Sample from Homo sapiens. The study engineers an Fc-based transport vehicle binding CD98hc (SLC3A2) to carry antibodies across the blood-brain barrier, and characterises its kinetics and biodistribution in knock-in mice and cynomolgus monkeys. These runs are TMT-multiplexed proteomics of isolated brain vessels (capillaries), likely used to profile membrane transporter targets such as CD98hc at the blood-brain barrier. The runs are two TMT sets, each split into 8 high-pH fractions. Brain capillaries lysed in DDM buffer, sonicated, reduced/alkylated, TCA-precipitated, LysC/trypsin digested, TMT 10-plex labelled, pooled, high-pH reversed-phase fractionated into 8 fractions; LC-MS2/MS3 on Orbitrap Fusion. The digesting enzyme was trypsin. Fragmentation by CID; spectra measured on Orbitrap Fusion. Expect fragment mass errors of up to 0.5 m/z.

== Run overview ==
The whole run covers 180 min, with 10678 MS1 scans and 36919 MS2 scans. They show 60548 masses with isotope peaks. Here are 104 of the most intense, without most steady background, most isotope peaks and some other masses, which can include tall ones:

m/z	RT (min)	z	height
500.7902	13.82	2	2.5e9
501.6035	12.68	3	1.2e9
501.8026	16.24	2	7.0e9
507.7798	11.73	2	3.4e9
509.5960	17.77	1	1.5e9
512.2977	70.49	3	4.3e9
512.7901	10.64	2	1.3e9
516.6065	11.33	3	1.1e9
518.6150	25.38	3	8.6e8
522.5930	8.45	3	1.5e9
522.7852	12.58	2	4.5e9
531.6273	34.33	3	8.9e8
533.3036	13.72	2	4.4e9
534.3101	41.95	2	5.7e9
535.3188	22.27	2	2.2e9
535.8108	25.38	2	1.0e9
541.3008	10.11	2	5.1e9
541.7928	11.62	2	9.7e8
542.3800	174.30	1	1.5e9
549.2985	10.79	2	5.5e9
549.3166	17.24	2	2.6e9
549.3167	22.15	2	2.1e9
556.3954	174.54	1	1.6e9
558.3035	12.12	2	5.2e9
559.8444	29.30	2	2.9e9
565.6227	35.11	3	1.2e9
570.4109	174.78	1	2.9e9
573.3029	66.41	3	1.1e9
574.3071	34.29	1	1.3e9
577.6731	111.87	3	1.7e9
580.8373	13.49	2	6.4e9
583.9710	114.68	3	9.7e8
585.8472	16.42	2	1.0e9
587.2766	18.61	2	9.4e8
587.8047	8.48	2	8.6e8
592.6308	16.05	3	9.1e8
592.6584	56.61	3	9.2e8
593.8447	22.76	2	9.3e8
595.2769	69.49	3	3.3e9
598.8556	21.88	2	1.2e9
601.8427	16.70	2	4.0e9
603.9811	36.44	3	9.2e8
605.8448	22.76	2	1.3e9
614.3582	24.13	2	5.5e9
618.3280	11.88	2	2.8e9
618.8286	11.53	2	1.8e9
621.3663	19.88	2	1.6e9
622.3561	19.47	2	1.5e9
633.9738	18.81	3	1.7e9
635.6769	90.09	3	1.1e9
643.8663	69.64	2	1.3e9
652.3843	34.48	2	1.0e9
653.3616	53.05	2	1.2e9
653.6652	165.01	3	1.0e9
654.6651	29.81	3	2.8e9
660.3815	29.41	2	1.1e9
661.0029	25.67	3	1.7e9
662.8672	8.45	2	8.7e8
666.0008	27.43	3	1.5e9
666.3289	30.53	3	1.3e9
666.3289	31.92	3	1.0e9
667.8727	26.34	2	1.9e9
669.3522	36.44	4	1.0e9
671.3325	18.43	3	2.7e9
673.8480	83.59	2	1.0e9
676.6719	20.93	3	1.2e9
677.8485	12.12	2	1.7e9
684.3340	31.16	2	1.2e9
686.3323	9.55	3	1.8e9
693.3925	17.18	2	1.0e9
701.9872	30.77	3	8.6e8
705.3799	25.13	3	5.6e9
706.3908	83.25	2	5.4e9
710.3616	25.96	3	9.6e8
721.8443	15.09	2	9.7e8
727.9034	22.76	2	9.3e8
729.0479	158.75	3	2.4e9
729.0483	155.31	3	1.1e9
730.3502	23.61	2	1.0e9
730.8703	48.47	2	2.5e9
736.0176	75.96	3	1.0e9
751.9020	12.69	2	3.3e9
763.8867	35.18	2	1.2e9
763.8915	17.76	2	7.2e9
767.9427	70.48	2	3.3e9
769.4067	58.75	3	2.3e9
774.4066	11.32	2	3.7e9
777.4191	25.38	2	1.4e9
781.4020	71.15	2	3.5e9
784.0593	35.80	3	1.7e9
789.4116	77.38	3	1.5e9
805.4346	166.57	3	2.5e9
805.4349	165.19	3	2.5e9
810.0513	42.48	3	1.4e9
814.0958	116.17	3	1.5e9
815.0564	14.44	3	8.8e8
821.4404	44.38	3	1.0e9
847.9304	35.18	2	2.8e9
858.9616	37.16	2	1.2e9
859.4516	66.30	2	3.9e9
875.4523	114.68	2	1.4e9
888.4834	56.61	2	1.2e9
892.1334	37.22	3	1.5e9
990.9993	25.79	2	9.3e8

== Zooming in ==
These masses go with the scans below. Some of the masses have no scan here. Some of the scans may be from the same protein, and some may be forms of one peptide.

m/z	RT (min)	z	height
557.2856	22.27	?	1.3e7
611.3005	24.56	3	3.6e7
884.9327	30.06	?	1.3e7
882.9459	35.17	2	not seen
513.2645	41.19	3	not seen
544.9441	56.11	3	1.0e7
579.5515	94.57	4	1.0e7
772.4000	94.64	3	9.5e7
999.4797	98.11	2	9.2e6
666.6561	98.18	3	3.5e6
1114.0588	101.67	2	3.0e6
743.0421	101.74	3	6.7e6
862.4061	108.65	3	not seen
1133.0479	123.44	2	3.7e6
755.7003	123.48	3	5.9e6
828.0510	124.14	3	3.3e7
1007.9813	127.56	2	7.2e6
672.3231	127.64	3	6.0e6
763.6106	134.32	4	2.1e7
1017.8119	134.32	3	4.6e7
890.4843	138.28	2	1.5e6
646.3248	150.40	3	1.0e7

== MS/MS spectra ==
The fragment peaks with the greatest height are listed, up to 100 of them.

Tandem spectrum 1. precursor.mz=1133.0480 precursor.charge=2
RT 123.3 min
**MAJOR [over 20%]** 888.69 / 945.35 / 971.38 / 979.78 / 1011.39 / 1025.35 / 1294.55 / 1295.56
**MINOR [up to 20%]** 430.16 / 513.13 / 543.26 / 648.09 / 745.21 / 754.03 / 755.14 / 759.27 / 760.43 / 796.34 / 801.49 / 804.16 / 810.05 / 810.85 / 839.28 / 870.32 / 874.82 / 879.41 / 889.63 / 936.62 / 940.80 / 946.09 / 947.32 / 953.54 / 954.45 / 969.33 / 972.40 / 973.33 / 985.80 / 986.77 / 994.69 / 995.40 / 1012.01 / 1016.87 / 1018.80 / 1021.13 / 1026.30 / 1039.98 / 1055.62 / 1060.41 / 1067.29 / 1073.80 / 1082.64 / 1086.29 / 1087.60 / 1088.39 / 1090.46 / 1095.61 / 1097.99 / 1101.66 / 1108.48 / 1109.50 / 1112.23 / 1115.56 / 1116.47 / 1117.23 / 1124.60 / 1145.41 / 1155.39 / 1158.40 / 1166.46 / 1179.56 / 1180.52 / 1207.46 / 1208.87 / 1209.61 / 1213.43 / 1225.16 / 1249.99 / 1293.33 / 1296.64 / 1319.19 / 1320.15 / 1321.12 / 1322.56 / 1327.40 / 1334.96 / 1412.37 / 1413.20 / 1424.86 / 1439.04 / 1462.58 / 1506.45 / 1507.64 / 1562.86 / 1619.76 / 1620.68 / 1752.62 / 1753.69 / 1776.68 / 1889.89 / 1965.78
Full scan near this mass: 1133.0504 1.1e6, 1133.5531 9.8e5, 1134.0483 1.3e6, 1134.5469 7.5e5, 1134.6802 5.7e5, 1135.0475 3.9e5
Explained peaks:
* 759.27 = y(7)
* 1294.55 = y(12)
* 513.13 = b(3) +(tmt)-APD
* 1108.48 = b(9)
* 1179.56 = b(10) +A
* 1506.45 = b(13) +DPD
* 1619.76 = b(14) +L
* 888.69 = b(16) 2+ +GV
* 945.35 = b(17) 2+ +L
* 1025.35 = b(18) 2+ +C(cam)
* 1090.46 = b(9)-H2O
* 648.09 = y(12) 2+ or b(11) 2+
* 971.38 = b(8) or y(9)
* 760.43 = y(7) iso1
* 1109.50 = b(9) iso1
* 1507.64 = b(13) iso1
* 1620.68 = b(14) iso1
Top hit: (tmt)-APDAGGC(cam)LHADPDLGVLC(cam)PT
Estimated confidence: secure
Could also be: n/a

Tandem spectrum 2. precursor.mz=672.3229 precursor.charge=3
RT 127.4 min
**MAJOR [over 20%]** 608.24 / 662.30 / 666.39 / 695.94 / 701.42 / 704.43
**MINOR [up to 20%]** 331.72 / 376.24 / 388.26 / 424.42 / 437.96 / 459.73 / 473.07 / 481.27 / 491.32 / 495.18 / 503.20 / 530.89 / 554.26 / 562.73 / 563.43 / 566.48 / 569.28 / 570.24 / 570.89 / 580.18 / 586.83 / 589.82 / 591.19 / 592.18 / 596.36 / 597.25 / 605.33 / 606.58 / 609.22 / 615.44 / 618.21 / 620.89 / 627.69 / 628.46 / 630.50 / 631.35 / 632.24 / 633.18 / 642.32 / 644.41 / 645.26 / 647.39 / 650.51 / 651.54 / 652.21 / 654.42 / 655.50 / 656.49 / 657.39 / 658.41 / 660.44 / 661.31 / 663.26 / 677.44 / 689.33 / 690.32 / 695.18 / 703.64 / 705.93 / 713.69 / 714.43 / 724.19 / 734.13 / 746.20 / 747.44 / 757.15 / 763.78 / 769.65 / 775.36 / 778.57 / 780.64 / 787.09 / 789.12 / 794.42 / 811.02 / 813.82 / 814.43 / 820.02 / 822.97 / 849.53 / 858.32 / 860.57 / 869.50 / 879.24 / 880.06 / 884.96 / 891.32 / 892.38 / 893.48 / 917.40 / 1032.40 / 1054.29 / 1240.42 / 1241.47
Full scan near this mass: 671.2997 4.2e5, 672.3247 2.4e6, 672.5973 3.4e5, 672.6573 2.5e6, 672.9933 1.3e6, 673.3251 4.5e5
Explained peaks:
* 376.24 = y(1) +K(tmt)
* 491.32 = y(2) +D
* 605.33 = y(3) +N
* 662.30 = y(4) +G
* 775.36 = y(5) +L
* 562.73 = y(7) 2+ +YW
* 704.43 = y(10) 2+ +PGE
* 495.18 = b(4)
* 608.24 = b(5) +L
* 891.32 = b(8) +PGE
* 1240.42 = b(10) +YW
* 591.19 = b(5)-NH3
* 666.39 = prec-H2O 3+
* 592.18 = b(5)-NH3 iso1
* 609.22 = b(5) iso1
* 663.26 = y(4) iso1
* 892.38 = b(8) iso1
* 1241.47 = b(10) iso1
Top hit: NYC(cam)GLPGEYWLGNDK(tmt)
Estimated confidence: secure
Could also be: n/a

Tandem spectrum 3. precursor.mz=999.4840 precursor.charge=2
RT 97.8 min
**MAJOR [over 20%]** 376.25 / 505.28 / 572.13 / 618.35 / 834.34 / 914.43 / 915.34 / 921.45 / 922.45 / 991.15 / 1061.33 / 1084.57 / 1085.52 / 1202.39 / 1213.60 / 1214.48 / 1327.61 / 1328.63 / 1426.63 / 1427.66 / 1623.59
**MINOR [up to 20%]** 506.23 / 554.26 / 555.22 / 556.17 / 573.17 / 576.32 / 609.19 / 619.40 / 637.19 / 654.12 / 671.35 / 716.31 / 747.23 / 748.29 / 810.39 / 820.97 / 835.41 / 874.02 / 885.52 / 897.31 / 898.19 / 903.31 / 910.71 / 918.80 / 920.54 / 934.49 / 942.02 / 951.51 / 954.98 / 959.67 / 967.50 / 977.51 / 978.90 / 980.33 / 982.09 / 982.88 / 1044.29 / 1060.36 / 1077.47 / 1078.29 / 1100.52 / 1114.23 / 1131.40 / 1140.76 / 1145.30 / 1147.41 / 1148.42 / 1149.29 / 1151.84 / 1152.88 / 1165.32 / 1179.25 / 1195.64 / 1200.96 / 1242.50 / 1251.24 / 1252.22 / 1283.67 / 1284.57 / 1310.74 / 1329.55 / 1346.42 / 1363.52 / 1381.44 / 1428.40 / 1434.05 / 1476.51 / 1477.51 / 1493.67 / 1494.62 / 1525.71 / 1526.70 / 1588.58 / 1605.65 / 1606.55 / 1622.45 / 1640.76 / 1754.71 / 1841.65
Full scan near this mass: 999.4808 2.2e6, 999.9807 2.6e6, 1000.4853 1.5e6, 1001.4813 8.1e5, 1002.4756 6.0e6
Explained peaks:
* 376.25 = y(1) +K(tmt)
* 505.28 = y(2) +E
* 618.35 = y(3) +L
* 834.34 = y(5) +SE
* 921.45 = y(6) +S
* 1084.57 = y(7) +Y
* 1213.60 = y(8) +E
* 1327.61 = y(9) +N
* 1426.63 = y(10) +V
* 1525.71 = y(11) +V
* 942.02 = y(14) 2+ +NEN
* 572.13 = b(5)
* 671.35 = b(6) +V
* 914.43 = b(8) +NE
* 1077.47 = b(9) +Y
* 1493.67 = b(13)
* 1195.64 = y(8)-H2O
* 554.26 = b(5)-H2O
* 555.22 = b(5)-NH3
* 897.31 = b(8)-NH3
* 1060.36 = b(9)-NH3
* 1147.41 = b(10)-NH3
* 1363.52 = b(12)-NH3
* 1476.51 = b(13)-NH3
* 1605.65 = b(14)-NH3
* 506.23 = y(2) iso1
* 619.40 = y(3) iso1
* 835.41 = y(5) iso1
* 915.34 = b(8) iso1
* 922.45 = y(6) iso1
* 1148.42 = b(10)-NH3 iso1
Top hit: DNENVVNEYSSELEK(tmt)
Estimated confidence: secure
Could also be: n/a

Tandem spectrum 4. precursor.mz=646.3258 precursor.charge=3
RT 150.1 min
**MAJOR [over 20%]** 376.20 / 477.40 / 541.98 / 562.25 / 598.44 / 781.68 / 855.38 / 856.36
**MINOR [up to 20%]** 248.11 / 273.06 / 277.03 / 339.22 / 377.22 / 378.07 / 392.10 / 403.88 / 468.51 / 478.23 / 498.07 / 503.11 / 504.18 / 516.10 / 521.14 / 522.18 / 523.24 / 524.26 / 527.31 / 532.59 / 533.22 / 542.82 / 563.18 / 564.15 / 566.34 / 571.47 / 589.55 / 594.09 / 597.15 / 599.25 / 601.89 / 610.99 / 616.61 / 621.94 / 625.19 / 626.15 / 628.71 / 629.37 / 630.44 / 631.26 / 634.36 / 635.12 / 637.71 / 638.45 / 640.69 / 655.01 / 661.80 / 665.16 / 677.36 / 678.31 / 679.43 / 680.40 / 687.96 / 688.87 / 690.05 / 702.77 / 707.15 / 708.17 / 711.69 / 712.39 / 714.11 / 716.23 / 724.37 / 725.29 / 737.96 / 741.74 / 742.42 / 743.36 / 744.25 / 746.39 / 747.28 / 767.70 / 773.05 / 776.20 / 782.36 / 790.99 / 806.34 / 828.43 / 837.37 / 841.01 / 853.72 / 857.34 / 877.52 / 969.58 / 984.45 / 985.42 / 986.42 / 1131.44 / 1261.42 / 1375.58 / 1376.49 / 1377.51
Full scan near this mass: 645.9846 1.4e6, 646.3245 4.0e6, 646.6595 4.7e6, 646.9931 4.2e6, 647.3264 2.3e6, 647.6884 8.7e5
Explained peaks:
* 376.20 = y(1) +K(tmt)
* 562.25 = y(2) +W
* 677.36 = y(3) +D
* 806.34 = y(4) +E
* 477.40 = y(5) 2+ +M(ox)
* 541.98 = y(6) 2+ +E
* 598.44 = y(7) 2+ +I
* 655.01 = y(8) 2+ +L
* 711.69 = y(9) 2+ +L
* 516.10 = b(5)
* 629.37 = b(6) +L
* 742.42 = b(7) +L
* 855.38 = b(8) +I
* 984.45 = b(9) +E
* 1131.44 = b(10) +M(ox)
* 566.34 = b(10) 2+
* 1375.58 = b(12) +ED
* 781.68 = b(13) 2+ +W
* 837.37 = b(8)-H2O
* 377.22 = y(1) iso1
* 563.18 = y(2) iso1
* 985.42 = b(9) iso1
Top hit: MGPTELLIEM(ox)EDWK(tmt)
Estimated confidence: secure
Could also be: n/a

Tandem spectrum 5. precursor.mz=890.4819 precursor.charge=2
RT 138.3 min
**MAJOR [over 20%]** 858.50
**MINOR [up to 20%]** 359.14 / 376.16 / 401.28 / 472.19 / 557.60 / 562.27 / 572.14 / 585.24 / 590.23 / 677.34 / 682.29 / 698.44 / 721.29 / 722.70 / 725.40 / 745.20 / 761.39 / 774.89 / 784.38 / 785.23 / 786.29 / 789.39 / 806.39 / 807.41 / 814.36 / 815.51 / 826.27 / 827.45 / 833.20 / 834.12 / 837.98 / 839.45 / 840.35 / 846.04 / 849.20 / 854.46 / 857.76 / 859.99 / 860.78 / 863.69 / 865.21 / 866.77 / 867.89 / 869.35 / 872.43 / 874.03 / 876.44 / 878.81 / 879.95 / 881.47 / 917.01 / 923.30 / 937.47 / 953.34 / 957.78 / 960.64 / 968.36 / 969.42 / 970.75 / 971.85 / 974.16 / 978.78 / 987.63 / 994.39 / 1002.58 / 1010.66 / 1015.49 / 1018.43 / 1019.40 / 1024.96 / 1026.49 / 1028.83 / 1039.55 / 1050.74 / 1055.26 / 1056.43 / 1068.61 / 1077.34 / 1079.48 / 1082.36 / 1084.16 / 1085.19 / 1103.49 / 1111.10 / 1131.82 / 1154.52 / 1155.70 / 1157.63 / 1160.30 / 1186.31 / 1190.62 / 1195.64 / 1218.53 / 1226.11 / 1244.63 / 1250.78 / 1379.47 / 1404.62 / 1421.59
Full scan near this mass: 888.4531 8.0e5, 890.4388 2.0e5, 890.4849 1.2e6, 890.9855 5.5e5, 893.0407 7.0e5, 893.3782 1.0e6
Against scan 4, the neutral mass is about 157.01 Da lighter. Shared peaks include scan 4's y(1), y(2), y(3) and y(4). Moved by the same mass: that scan's b(6) to 472.19 (b(2) here), b(7) to 585.24 (b(3) here), b(8) to 698.44 (b(4) here), b(9) to 827.45 (b(5) here), b(12) to 1218.53 (b(8) here).
Explained peaks:
* 376.16 = y(1) +K(tmt)
* 562.27 = y(2) +W
* 677.34 = y(3) +D
* 806.39 = y(4) +E
* 953.34 = y(5) +M(ox)
* 1082.36 = y(6) +E
* 472.19 = b(2) +(tmt)-EL
* 585.24 = b(3) +L
* 698.44 = b(4) +I
* 827.45 = b(5) +E
* 1103.49 = b(7) +M(ox)E
* 1218.53 = b(8) +D
* 881.47 = prec-H2O 2+
Top hit: (tmt)-ELLIEM(ox)EDWK(tmt)
Estimated confidence: secure
Could also be: n/a

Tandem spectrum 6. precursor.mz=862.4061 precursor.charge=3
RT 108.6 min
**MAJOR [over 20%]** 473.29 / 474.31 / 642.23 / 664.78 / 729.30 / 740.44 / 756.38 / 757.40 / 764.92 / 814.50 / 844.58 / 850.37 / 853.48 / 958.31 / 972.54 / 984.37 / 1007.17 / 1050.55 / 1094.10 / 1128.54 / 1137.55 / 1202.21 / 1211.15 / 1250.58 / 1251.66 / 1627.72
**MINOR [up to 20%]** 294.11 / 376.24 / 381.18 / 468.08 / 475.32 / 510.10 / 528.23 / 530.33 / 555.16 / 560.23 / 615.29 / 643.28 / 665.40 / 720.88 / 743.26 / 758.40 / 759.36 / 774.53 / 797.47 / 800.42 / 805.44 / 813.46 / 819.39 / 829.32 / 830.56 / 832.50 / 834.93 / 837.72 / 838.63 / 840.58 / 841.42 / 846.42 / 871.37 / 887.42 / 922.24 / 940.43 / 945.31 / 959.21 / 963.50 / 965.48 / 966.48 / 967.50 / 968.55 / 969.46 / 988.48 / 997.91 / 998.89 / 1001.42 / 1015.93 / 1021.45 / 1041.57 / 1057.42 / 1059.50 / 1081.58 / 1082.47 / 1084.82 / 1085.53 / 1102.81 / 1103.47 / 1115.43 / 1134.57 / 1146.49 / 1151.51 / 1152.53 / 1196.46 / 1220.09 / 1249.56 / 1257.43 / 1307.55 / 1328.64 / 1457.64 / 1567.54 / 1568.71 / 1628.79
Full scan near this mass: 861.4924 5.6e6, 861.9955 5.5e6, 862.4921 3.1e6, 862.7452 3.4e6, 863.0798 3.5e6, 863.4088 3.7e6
Explained peaks:
* 294.11 = y(2) +FQ
* 381.18 = y(3) +S
* 468.08 = y(4) +S
* 555.16 = y(5) +S
* 642.23 = y(6) +S
* 743.26 = y(7) +T
* 871.37 = y(8) +Q
* 958.31 = y(9) +S
* 1057.42 = y(10) +V
* 1128.54 = y(11) +A
* 1257.43 = y(12) +E
* 530.33 = b(3) +(tmt)-NSV
* 774.53 = b(5) +DE
* 887.42 = b(6) +L
* 1001.42 = b(7) +N
* 1115.43 = b(8) +N
* 1328.64 = b(10) +NV
* 1457.64 = b(11) +E
* 729.30 = b(11) 2+
* 764.92 = b(12) 2+ +A
* 1627.72 = b(13) +V
* 814.50 = b(13) 2+
* 922.24 = b(15) 2+ +SQ
* 972.54 = b(16) 2+ +T
* 1015.93 = b(17) 2+ +S
* 1059.50 = b(18) 2+ +S
* 1146.49 = b(20) 2+ +SS
* 1220.09 = b(21) 2+ +F
* 940.43 = y(9)-H2O
* 984.37 = b(7)-NH3
* 1007.17 = b(17)-H2O 2+
* 1050.55 = b(18)-H2O 2+
* 1094.10 = b(19)-H2O 2+
* 1211.15 = b(21)-H2O 2+
* 643.28 = y(6) iso1
* 959.21 = y(9) iso1
* 1628.79 = b(13) iso1
Top hit: (tmt)-NSVDELNNNVEAVSQTSSSSFQ
Estimated confidence: secure
Could also be: n/a

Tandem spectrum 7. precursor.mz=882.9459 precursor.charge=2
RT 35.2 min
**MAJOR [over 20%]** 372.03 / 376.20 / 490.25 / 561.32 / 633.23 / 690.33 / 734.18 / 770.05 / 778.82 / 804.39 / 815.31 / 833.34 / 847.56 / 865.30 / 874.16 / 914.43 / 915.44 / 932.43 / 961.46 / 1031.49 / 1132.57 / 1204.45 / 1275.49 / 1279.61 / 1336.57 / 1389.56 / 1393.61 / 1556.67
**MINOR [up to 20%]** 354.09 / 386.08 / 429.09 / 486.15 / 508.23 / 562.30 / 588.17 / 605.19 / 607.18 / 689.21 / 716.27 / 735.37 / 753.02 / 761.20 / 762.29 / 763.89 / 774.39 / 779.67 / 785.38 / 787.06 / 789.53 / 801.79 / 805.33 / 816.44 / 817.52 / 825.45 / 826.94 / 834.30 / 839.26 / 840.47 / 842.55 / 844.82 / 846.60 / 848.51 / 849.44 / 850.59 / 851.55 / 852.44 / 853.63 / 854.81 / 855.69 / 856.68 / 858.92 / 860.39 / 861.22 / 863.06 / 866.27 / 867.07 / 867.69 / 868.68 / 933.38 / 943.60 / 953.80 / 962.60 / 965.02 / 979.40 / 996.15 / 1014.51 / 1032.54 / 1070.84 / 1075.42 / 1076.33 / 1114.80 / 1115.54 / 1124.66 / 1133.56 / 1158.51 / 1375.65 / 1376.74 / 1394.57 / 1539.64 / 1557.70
Explained peaks:
* 376.20 = y(1) +K(tmt)
* 490.25 = y(2) +N
* 561.32 = y(3) +A
* 690.33 = y(4) +E
* 804.39 = y(5) +N
* 932.43 = y(6) +Q
* 1031.49 = y(7) +V
* 1132.57 = y(8) +T
* 1279.61 = y(9) +F
* 1336.57 = y(10) +G
* 1393.61 = y(11) +G
* 1556.67 = y(12) +Y
* 778.82 = y(12) 2+
* 847.56 = y(13) 2+ +H
* 372.03 = b(3) +AHY
* 429.09 = b(4) +G
* 486.15 = b(5) +G
* 633.23 = b(6) +F
* 734.18 = b(7) +T
* 833.34 = b(8) +V
* 961.46 = b(9) +Q
* 1075.42 = b(10) +N
* 1204.45 = b(11) +E
* 1275.49 = b(12) +A
* 1389.56 = b(13) +N
* 914.43 = y(6)-H2O
* 915.44 = y(6)-NH3
* 1014.51 = y(7)-NH3
* 1115.54 = y(8)-NH3
* 1375.65 = y(11)-H2O
* 1539.64 = y(12)-NH3
* 770.05 = y(12)-H2O 2+
* 354.09 = b(3)-H2O
* 716.27 = b(7)-H2O
* 815.31 = b(8)-H2O
* 605.19 = a(6)
* 874.16 = prec-H2O 2+
* 562.30 = y(3) iso1
* 735.37 = b(7) iso1
* 816.44 = b(8)-H2O iso1
* 834.30 = b(8) iso1
* 962.60 = b(9) iso1
* 1032.54 = y(7) iso1
* 1076.33 = b(10) iso1
* 1133.56 = y(8) iso1
* 1376.74 = y(11)-H2O iso1
* 1394.57 = y(11) iso1
* 1557.70 = y(12) iso1
Top hit: AHYGGFTVQNEANK(tmt)
Estimated confidence: secure
Could also be: n/a

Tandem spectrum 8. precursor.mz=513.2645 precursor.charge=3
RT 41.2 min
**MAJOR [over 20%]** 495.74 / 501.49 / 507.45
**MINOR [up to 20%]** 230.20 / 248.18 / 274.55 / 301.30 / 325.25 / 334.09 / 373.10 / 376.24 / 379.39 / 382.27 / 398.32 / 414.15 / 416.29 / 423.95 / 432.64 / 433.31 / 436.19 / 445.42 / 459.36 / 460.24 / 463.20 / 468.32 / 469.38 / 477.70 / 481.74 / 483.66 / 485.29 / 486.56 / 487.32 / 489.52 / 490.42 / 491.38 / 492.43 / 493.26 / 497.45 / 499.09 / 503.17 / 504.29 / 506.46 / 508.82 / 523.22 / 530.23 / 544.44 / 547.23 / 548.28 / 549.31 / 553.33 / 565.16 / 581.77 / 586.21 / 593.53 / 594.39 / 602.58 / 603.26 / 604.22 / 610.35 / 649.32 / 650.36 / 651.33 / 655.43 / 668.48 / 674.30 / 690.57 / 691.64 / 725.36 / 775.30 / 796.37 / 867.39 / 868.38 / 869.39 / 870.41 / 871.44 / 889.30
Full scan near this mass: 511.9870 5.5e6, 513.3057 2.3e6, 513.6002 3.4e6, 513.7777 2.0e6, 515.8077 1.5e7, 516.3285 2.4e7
Explained peaks:
* 376.24 = y(1) +K(tmt)
* 433.31 = y(2) +G
* 548.28 = y(3) +D
* 432.64 = y(6) 2+ +TNT
* 468.32 = y(7) 2+ +A
* 504.29 = b(5)
* 674.30 = b(7) +VA
* 495.74 = b(10) 2+ +TNT
* 553.33 = b(11) 2+ +D
* 581.77 = b(12) 2+ +G
* 416.29 = y(2)-NH3
* 507.45 = prec-H2O 3+
* 549.31 = y(3) iso1
Top hit: QGFGNVATNTDGK(tmt)
Estimated confidence: secure
Could also be: n/a

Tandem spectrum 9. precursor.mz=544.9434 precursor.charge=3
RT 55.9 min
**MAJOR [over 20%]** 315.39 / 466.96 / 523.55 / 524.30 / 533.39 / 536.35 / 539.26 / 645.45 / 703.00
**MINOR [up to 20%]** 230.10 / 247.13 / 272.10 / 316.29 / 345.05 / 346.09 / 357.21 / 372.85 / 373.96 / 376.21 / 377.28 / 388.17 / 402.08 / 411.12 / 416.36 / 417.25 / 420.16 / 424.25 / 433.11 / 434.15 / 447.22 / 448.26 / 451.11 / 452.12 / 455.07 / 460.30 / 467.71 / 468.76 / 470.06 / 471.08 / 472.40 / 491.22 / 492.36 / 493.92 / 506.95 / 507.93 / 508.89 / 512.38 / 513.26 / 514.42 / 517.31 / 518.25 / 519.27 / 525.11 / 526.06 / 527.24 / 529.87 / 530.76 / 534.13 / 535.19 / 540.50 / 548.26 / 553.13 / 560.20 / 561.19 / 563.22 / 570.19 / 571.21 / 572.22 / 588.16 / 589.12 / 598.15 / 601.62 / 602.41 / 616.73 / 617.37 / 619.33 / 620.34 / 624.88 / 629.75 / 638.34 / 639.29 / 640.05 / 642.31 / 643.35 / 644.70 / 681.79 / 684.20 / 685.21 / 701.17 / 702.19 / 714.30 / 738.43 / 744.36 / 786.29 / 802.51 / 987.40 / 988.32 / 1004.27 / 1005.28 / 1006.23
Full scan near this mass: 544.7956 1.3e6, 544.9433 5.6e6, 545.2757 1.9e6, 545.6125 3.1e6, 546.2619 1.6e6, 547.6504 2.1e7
Explained peaks:
* 376.21 = y(1) +K(tmt)
* 315.39 = y(3) 2+ +PR
* 744.36 = y(4) +D
* 416.36 = y(5) 2+ +S
* 466.96 = y(6) 2+ +T
* 523.55 = y(7) 2+ +L
* 616.73 = y(8) 2+ +W
* 702.19 = y(10) 2+ +DG
* 230.10 = b(2) +DN
* 345.05 = b(3) +D
* 402.08 = b(4) +G
* 588.16 = b(5) +W
* 701.17 = b(6) +L
* 1004.27 = b(9) +TSD
* 539.26 = prec-H2O 3+
Top hit: DNDGWLTSDPRK(tmt)
Estimated confidence: secure
Could also be: n/a

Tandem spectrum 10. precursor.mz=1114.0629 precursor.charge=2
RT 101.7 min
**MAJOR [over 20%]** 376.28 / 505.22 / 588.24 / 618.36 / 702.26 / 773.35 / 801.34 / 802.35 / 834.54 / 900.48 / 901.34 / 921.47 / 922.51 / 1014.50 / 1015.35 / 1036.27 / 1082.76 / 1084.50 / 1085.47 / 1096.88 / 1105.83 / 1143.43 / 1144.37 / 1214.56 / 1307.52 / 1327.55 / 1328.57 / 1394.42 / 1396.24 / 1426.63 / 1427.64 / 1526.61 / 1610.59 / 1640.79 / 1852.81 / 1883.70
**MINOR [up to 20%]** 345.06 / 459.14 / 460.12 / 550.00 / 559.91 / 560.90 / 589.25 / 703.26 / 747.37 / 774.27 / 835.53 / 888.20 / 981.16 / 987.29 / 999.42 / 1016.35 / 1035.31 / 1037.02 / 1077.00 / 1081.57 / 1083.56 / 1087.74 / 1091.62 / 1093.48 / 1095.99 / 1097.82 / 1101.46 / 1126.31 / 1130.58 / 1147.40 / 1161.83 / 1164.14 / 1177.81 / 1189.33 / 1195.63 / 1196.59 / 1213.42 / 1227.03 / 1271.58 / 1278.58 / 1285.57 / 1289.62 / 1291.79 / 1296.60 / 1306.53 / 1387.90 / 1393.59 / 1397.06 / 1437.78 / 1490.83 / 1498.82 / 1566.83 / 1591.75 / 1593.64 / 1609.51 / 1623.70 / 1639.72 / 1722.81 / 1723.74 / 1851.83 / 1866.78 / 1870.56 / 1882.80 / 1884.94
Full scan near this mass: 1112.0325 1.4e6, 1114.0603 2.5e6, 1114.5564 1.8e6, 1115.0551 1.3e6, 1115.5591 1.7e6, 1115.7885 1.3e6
Compared with scan 3, this peptide measures about 229.16 Da heavier. Shared peaks include scan 3's y(2), y(3), y(5), y(6), y(7), y(8), y(9) and y(10). Moved by the same mass: that scan's b(5) to 801.34, b(6) to 900.48, b(8) to 1143.43, b(9) to 1306.53, b(13) to 1722.81.
Explained peaks:
* 376.28 = y(1) +K(tmt)
* 505.22 = y(2) +E
* 618.36 = y(3) +L
* 747.37 = y(4) +E
* 834.54 = y(5) +S
* 921.47 = y(6) +S
* 1084.50 = y(7) +Y
* 1213.42 = y(8) +E
* 1327.55 = y(9) +N
* 1426.63 = y(10) +V
* 1639.72 = y(12) +NV
* 1882.80 = y(14) +NE
* 345.06 = b(1) +(tmt)-D
* 459.14 = b(2) +N
* 588.24 = b(3) +E
* 702.26 = b(4) +N
* 801.34 = b(5) +V
* 900.48 = b(6) +V
* 1014.50 = b(7) +N
* 1143.43 = b(8) +E
* 1306.53 = b(9) +Y
* 1393.59 = b(10) +S
* 1722.81 = b(13) +SEL
* 1851.83 = b(14) +E
* 1289.62 = b(9)-NH3
* 773.35 = a(5)
* 1278.58 = a(9)
* 1105.83 = prec-NH3 2+
* 589.25 = b(3) iso1
* 703.26 = b(4) iso1
* 802.35 = b(5) iso1
* 835.53 = y(5) iso1
* 901.34 = b(6) iso1
* 1015.35 = b(7) iso1
* 1723.74 = b(13) iso1
Top hit: (tmt)-DNENVVNEYSSELEK(tmt)
Estimated confidence: secure
Could also be: n/a

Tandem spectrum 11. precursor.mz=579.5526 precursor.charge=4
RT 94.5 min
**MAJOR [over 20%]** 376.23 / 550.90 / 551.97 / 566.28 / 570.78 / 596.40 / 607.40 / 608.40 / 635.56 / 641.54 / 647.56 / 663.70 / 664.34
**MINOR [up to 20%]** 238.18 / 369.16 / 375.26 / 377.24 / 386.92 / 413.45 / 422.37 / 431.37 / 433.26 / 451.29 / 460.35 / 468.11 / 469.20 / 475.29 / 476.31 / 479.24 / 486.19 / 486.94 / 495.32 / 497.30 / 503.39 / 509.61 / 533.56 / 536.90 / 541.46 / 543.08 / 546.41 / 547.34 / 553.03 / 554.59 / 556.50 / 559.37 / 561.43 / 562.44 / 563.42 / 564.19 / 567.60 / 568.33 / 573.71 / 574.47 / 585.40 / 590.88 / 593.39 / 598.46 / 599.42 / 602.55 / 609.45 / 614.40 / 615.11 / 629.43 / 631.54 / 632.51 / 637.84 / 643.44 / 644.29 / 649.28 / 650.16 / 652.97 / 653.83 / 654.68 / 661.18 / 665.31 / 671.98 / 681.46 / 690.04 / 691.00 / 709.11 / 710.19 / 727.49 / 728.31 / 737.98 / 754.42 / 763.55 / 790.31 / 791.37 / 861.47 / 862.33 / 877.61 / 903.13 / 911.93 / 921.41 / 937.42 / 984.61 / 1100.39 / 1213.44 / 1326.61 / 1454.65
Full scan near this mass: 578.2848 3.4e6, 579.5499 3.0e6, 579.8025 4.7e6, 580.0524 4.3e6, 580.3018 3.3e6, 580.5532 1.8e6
Explained peaks:
* 376.23 = y(1) +K(tmt)
* 475.29 = y(2) +V
* 562.44 = y(3) +S
* 649.28 = y(4) +S
* 861.47 = y(6) +PD
* 431.37 = y(6) 2+
* 690.04 = y(10) 2+
* 763.55 = y(11) 2+ +M(ox)
* 790.31 = b(6)
* 937.42 = b(7) +M(ox)
* 1100.39 = b(8) +Y
* 550.90 = b(8) 2+
* 1213.44 = b(9) +L
* 607.40 = b(9) 2+
* 1326.61 = b(10) +I
* 663.70 = b(10) 2+
* 1454.65 = b(11) +Q
* 728.31 = b(11) 2+
* 543.08 = y(8)-H2O 2+
* 911.93 = b(15)-H2O 2+
* 377.24 = y(1) iso1
* 476.31 = y(2) iso1
* 650.16 = y(4) iso1
* 791.37 = b(6) iso1
* 862.33 = y(6) iso1
Top hit: (tmt)-GGETSEM(ox)YLIQPDSSVK(tmt)
Estimated confidence: secure
Could also be: n/a

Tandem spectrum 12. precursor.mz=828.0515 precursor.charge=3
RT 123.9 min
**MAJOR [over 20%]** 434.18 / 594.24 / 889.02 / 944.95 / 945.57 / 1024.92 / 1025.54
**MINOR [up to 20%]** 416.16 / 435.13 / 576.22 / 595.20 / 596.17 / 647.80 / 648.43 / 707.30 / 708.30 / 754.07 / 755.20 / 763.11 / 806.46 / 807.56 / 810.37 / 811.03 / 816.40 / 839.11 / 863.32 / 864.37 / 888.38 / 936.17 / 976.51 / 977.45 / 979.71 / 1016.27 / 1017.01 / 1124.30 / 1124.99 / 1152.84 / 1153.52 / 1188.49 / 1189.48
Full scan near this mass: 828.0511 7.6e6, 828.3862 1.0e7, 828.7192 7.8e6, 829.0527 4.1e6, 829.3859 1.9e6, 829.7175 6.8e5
Against scan 1, this peptide measures about 217.05 Da heavier. The peaks in common include scan 1's b(16) 2+, b(17) 2+ and b(18) 2+. Shifted by that mass: that scan's y(7) to 976.51 (y(9) here).
Explained peaks:
* 434.18 = y(4)
* 594.24 = y(5) +C(cam)
* 707.30 = y(6) +L
* 806.46 = y(7) +V
* 863.32 = y(8) +G
* 976.51 = y(9) +L
* 1188.49 = y(11) +PD
* 647.80 = b(11) 2+
* 754.07 = b(13) 2+ +PD
* 810.37 = b(14) 2+ +L
* 839.11 = b(15) 2+ +G
* 888.38 = b(16) 2+ +V
* 944.95 = b(17) 2+ +L
* 1024.92 = b(18) 2+ +C(cam)
* 1124.30 = b(20) 2+ +PT
* 1152.84 = b(21) 2+ +G
* 416.16 = y(4)-H2O
* 435.13 = y(4) iso1
* 595.20 = y(5) iso1
* 708.30 = y(6) iso1
* 807.56 = y(7) iso1
* 864.37 = y(8) iso1
* 977.45 = y(9) iso1
* 1189.48 = y(11) iso1
Top hit: (tmt)-APDAGGC(cam)LHADPDLGVLC(cam)PTGC(cam)
Estimated confidence: probable
Could also be: n/a

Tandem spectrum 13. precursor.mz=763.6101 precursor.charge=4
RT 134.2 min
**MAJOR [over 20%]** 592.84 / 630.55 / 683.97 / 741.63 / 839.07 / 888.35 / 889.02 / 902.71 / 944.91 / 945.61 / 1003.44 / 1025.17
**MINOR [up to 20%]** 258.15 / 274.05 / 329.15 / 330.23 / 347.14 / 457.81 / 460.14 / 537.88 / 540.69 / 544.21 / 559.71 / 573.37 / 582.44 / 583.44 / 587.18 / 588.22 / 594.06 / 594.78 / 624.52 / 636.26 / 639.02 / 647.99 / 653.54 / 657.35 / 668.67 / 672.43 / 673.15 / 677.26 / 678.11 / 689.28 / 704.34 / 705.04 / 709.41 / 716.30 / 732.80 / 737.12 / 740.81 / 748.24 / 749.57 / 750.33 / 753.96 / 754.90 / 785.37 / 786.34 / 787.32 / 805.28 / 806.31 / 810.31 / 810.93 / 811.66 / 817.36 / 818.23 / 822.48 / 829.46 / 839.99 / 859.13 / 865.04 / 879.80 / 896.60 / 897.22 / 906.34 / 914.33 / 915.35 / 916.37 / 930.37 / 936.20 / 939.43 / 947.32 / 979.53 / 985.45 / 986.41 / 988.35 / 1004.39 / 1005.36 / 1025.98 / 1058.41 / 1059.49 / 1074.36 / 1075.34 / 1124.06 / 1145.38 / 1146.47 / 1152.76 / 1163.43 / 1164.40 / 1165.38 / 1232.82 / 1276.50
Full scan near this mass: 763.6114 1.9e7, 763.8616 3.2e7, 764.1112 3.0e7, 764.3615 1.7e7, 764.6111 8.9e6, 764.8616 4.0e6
Compared with scan 12, the neutral mass is about 569.28 Da heavier. The peaks in common include that scan's b(13) 2+, b(14) 2+, b(15) 2+, b(16) 2+, b(17) 2+, b(18) 2+, b(20) 2+ and b(21) 2+. Moved by the same mass: that scan's y(4) to 1003.44 (y(9) here), y(5) to 1163.43 (y(10) here).
Explained peaks:
* 347.14 = y(3) +QEA
* 748.24 = y(6) +C(cam)QL
* 805.28 = y(7) +G
* 1003.44 = y(9) +PT
* 1163.43 = y(10) +C(cam)
* 647.99 = b(11) 2+
* 753.96 = b(13) 2+ +PD
* 810.31 = b(14) 2+ +L
* 839.07 = b(15) 2+ +G
* 888.35 = b(16) 2+ +V
* 944.91 = b(17) 2+ +L
* 1025.17 = b(18) 2+ +C(cam)
* 1124.06 = b(20) 2+ +PT
* 1152.76 = b(21) 2+ +G
* 1232.82 = b(22) 2+ +C(cam)
* 329.15 = y(3)-H2O
* 985.45 = y(9)-H2O
* 806.31 = y(7) iso1
* 1004.39 = y(9) iso1
* 1164.40 = y(10) iso1
Top hit: (tmt)-APDAGGC(cam)LHADPDLGVLC(cam)PTGC(cam)QLQEA
Estimated confidence: secure
Could also be: n/a

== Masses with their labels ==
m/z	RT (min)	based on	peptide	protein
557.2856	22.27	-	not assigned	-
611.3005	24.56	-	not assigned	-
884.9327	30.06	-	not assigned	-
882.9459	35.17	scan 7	AHYGGFTVQNEANK(tmt)	FGB
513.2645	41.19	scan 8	QGFGNVATNTDGK(tmt)	FGB
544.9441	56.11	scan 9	DNDGWLTSDPRK(tmt)	FGB
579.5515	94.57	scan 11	(tmt)-GGETSEM(ox)YLIQPDSSVK(tmt)	FGB
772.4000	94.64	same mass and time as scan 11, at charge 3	(tmt)-GGETSEM(ox)YLIQPDSSVK(tmt)	FGB
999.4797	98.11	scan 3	DNENVVNEYSSELEK(tmt)	FGB
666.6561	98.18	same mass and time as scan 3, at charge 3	DNENVVNEYSSELEK(tmt)	FGB
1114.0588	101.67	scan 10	(tmt)-DNENVVNEYSSELEK(tmt)	FGB
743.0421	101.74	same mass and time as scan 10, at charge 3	(tmt)-DNENVVNEYSSELEK(tmt)	FGB
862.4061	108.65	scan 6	(tmt)-NSVDELNNNVEAVSQTSSSSFQ	FGB
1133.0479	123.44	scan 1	(tmt)-APDAGGC(cam)LHADPDLGVLC(cam)PT	FGB
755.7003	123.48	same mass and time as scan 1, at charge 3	(tmt)-APDAGGC(cam)LHADPDLGVLC(cam)PT	FGB
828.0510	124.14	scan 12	(tmt)-APDAGGC(cam)LHADPDLGVLC(cam)PTGC(cam)	FGB
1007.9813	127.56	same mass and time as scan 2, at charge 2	NYC(cam)GLPGEYWLGNDK(tmt)	FGB
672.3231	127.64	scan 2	NYC(cam)GLPGEYWLGNDK(tmt)	FGB
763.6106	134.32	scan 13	(tmt)-APDAGGC(cam)LHADPDLGVLC(cam)PTGC(cam)QLQEA	FGB
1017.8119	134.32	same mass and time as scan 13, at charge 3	(tmt)-APDAGGC(cam)LHADPDLGVLC(cam)PTGC(cam)QLQEA	FGB
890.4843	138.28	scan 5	(tmt)-ELLIEM(ox)EDWK(tmt)	FGB
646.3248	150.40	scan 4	MGPTELLIEM(ox)EDWK(tmt)	FGB

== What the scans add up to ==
- Scans 1, 2, 3, 4, 5, 6, 7, 8, 9, 10, 11, 12 and 13: 12 peptides of Fibrinogen beta chain (FGB, P02675). These scans cover residues 89-115, 125-146, 164-178, 248-264, 301-328, 335-348, 354-367 and 411-422 of its 491 residues.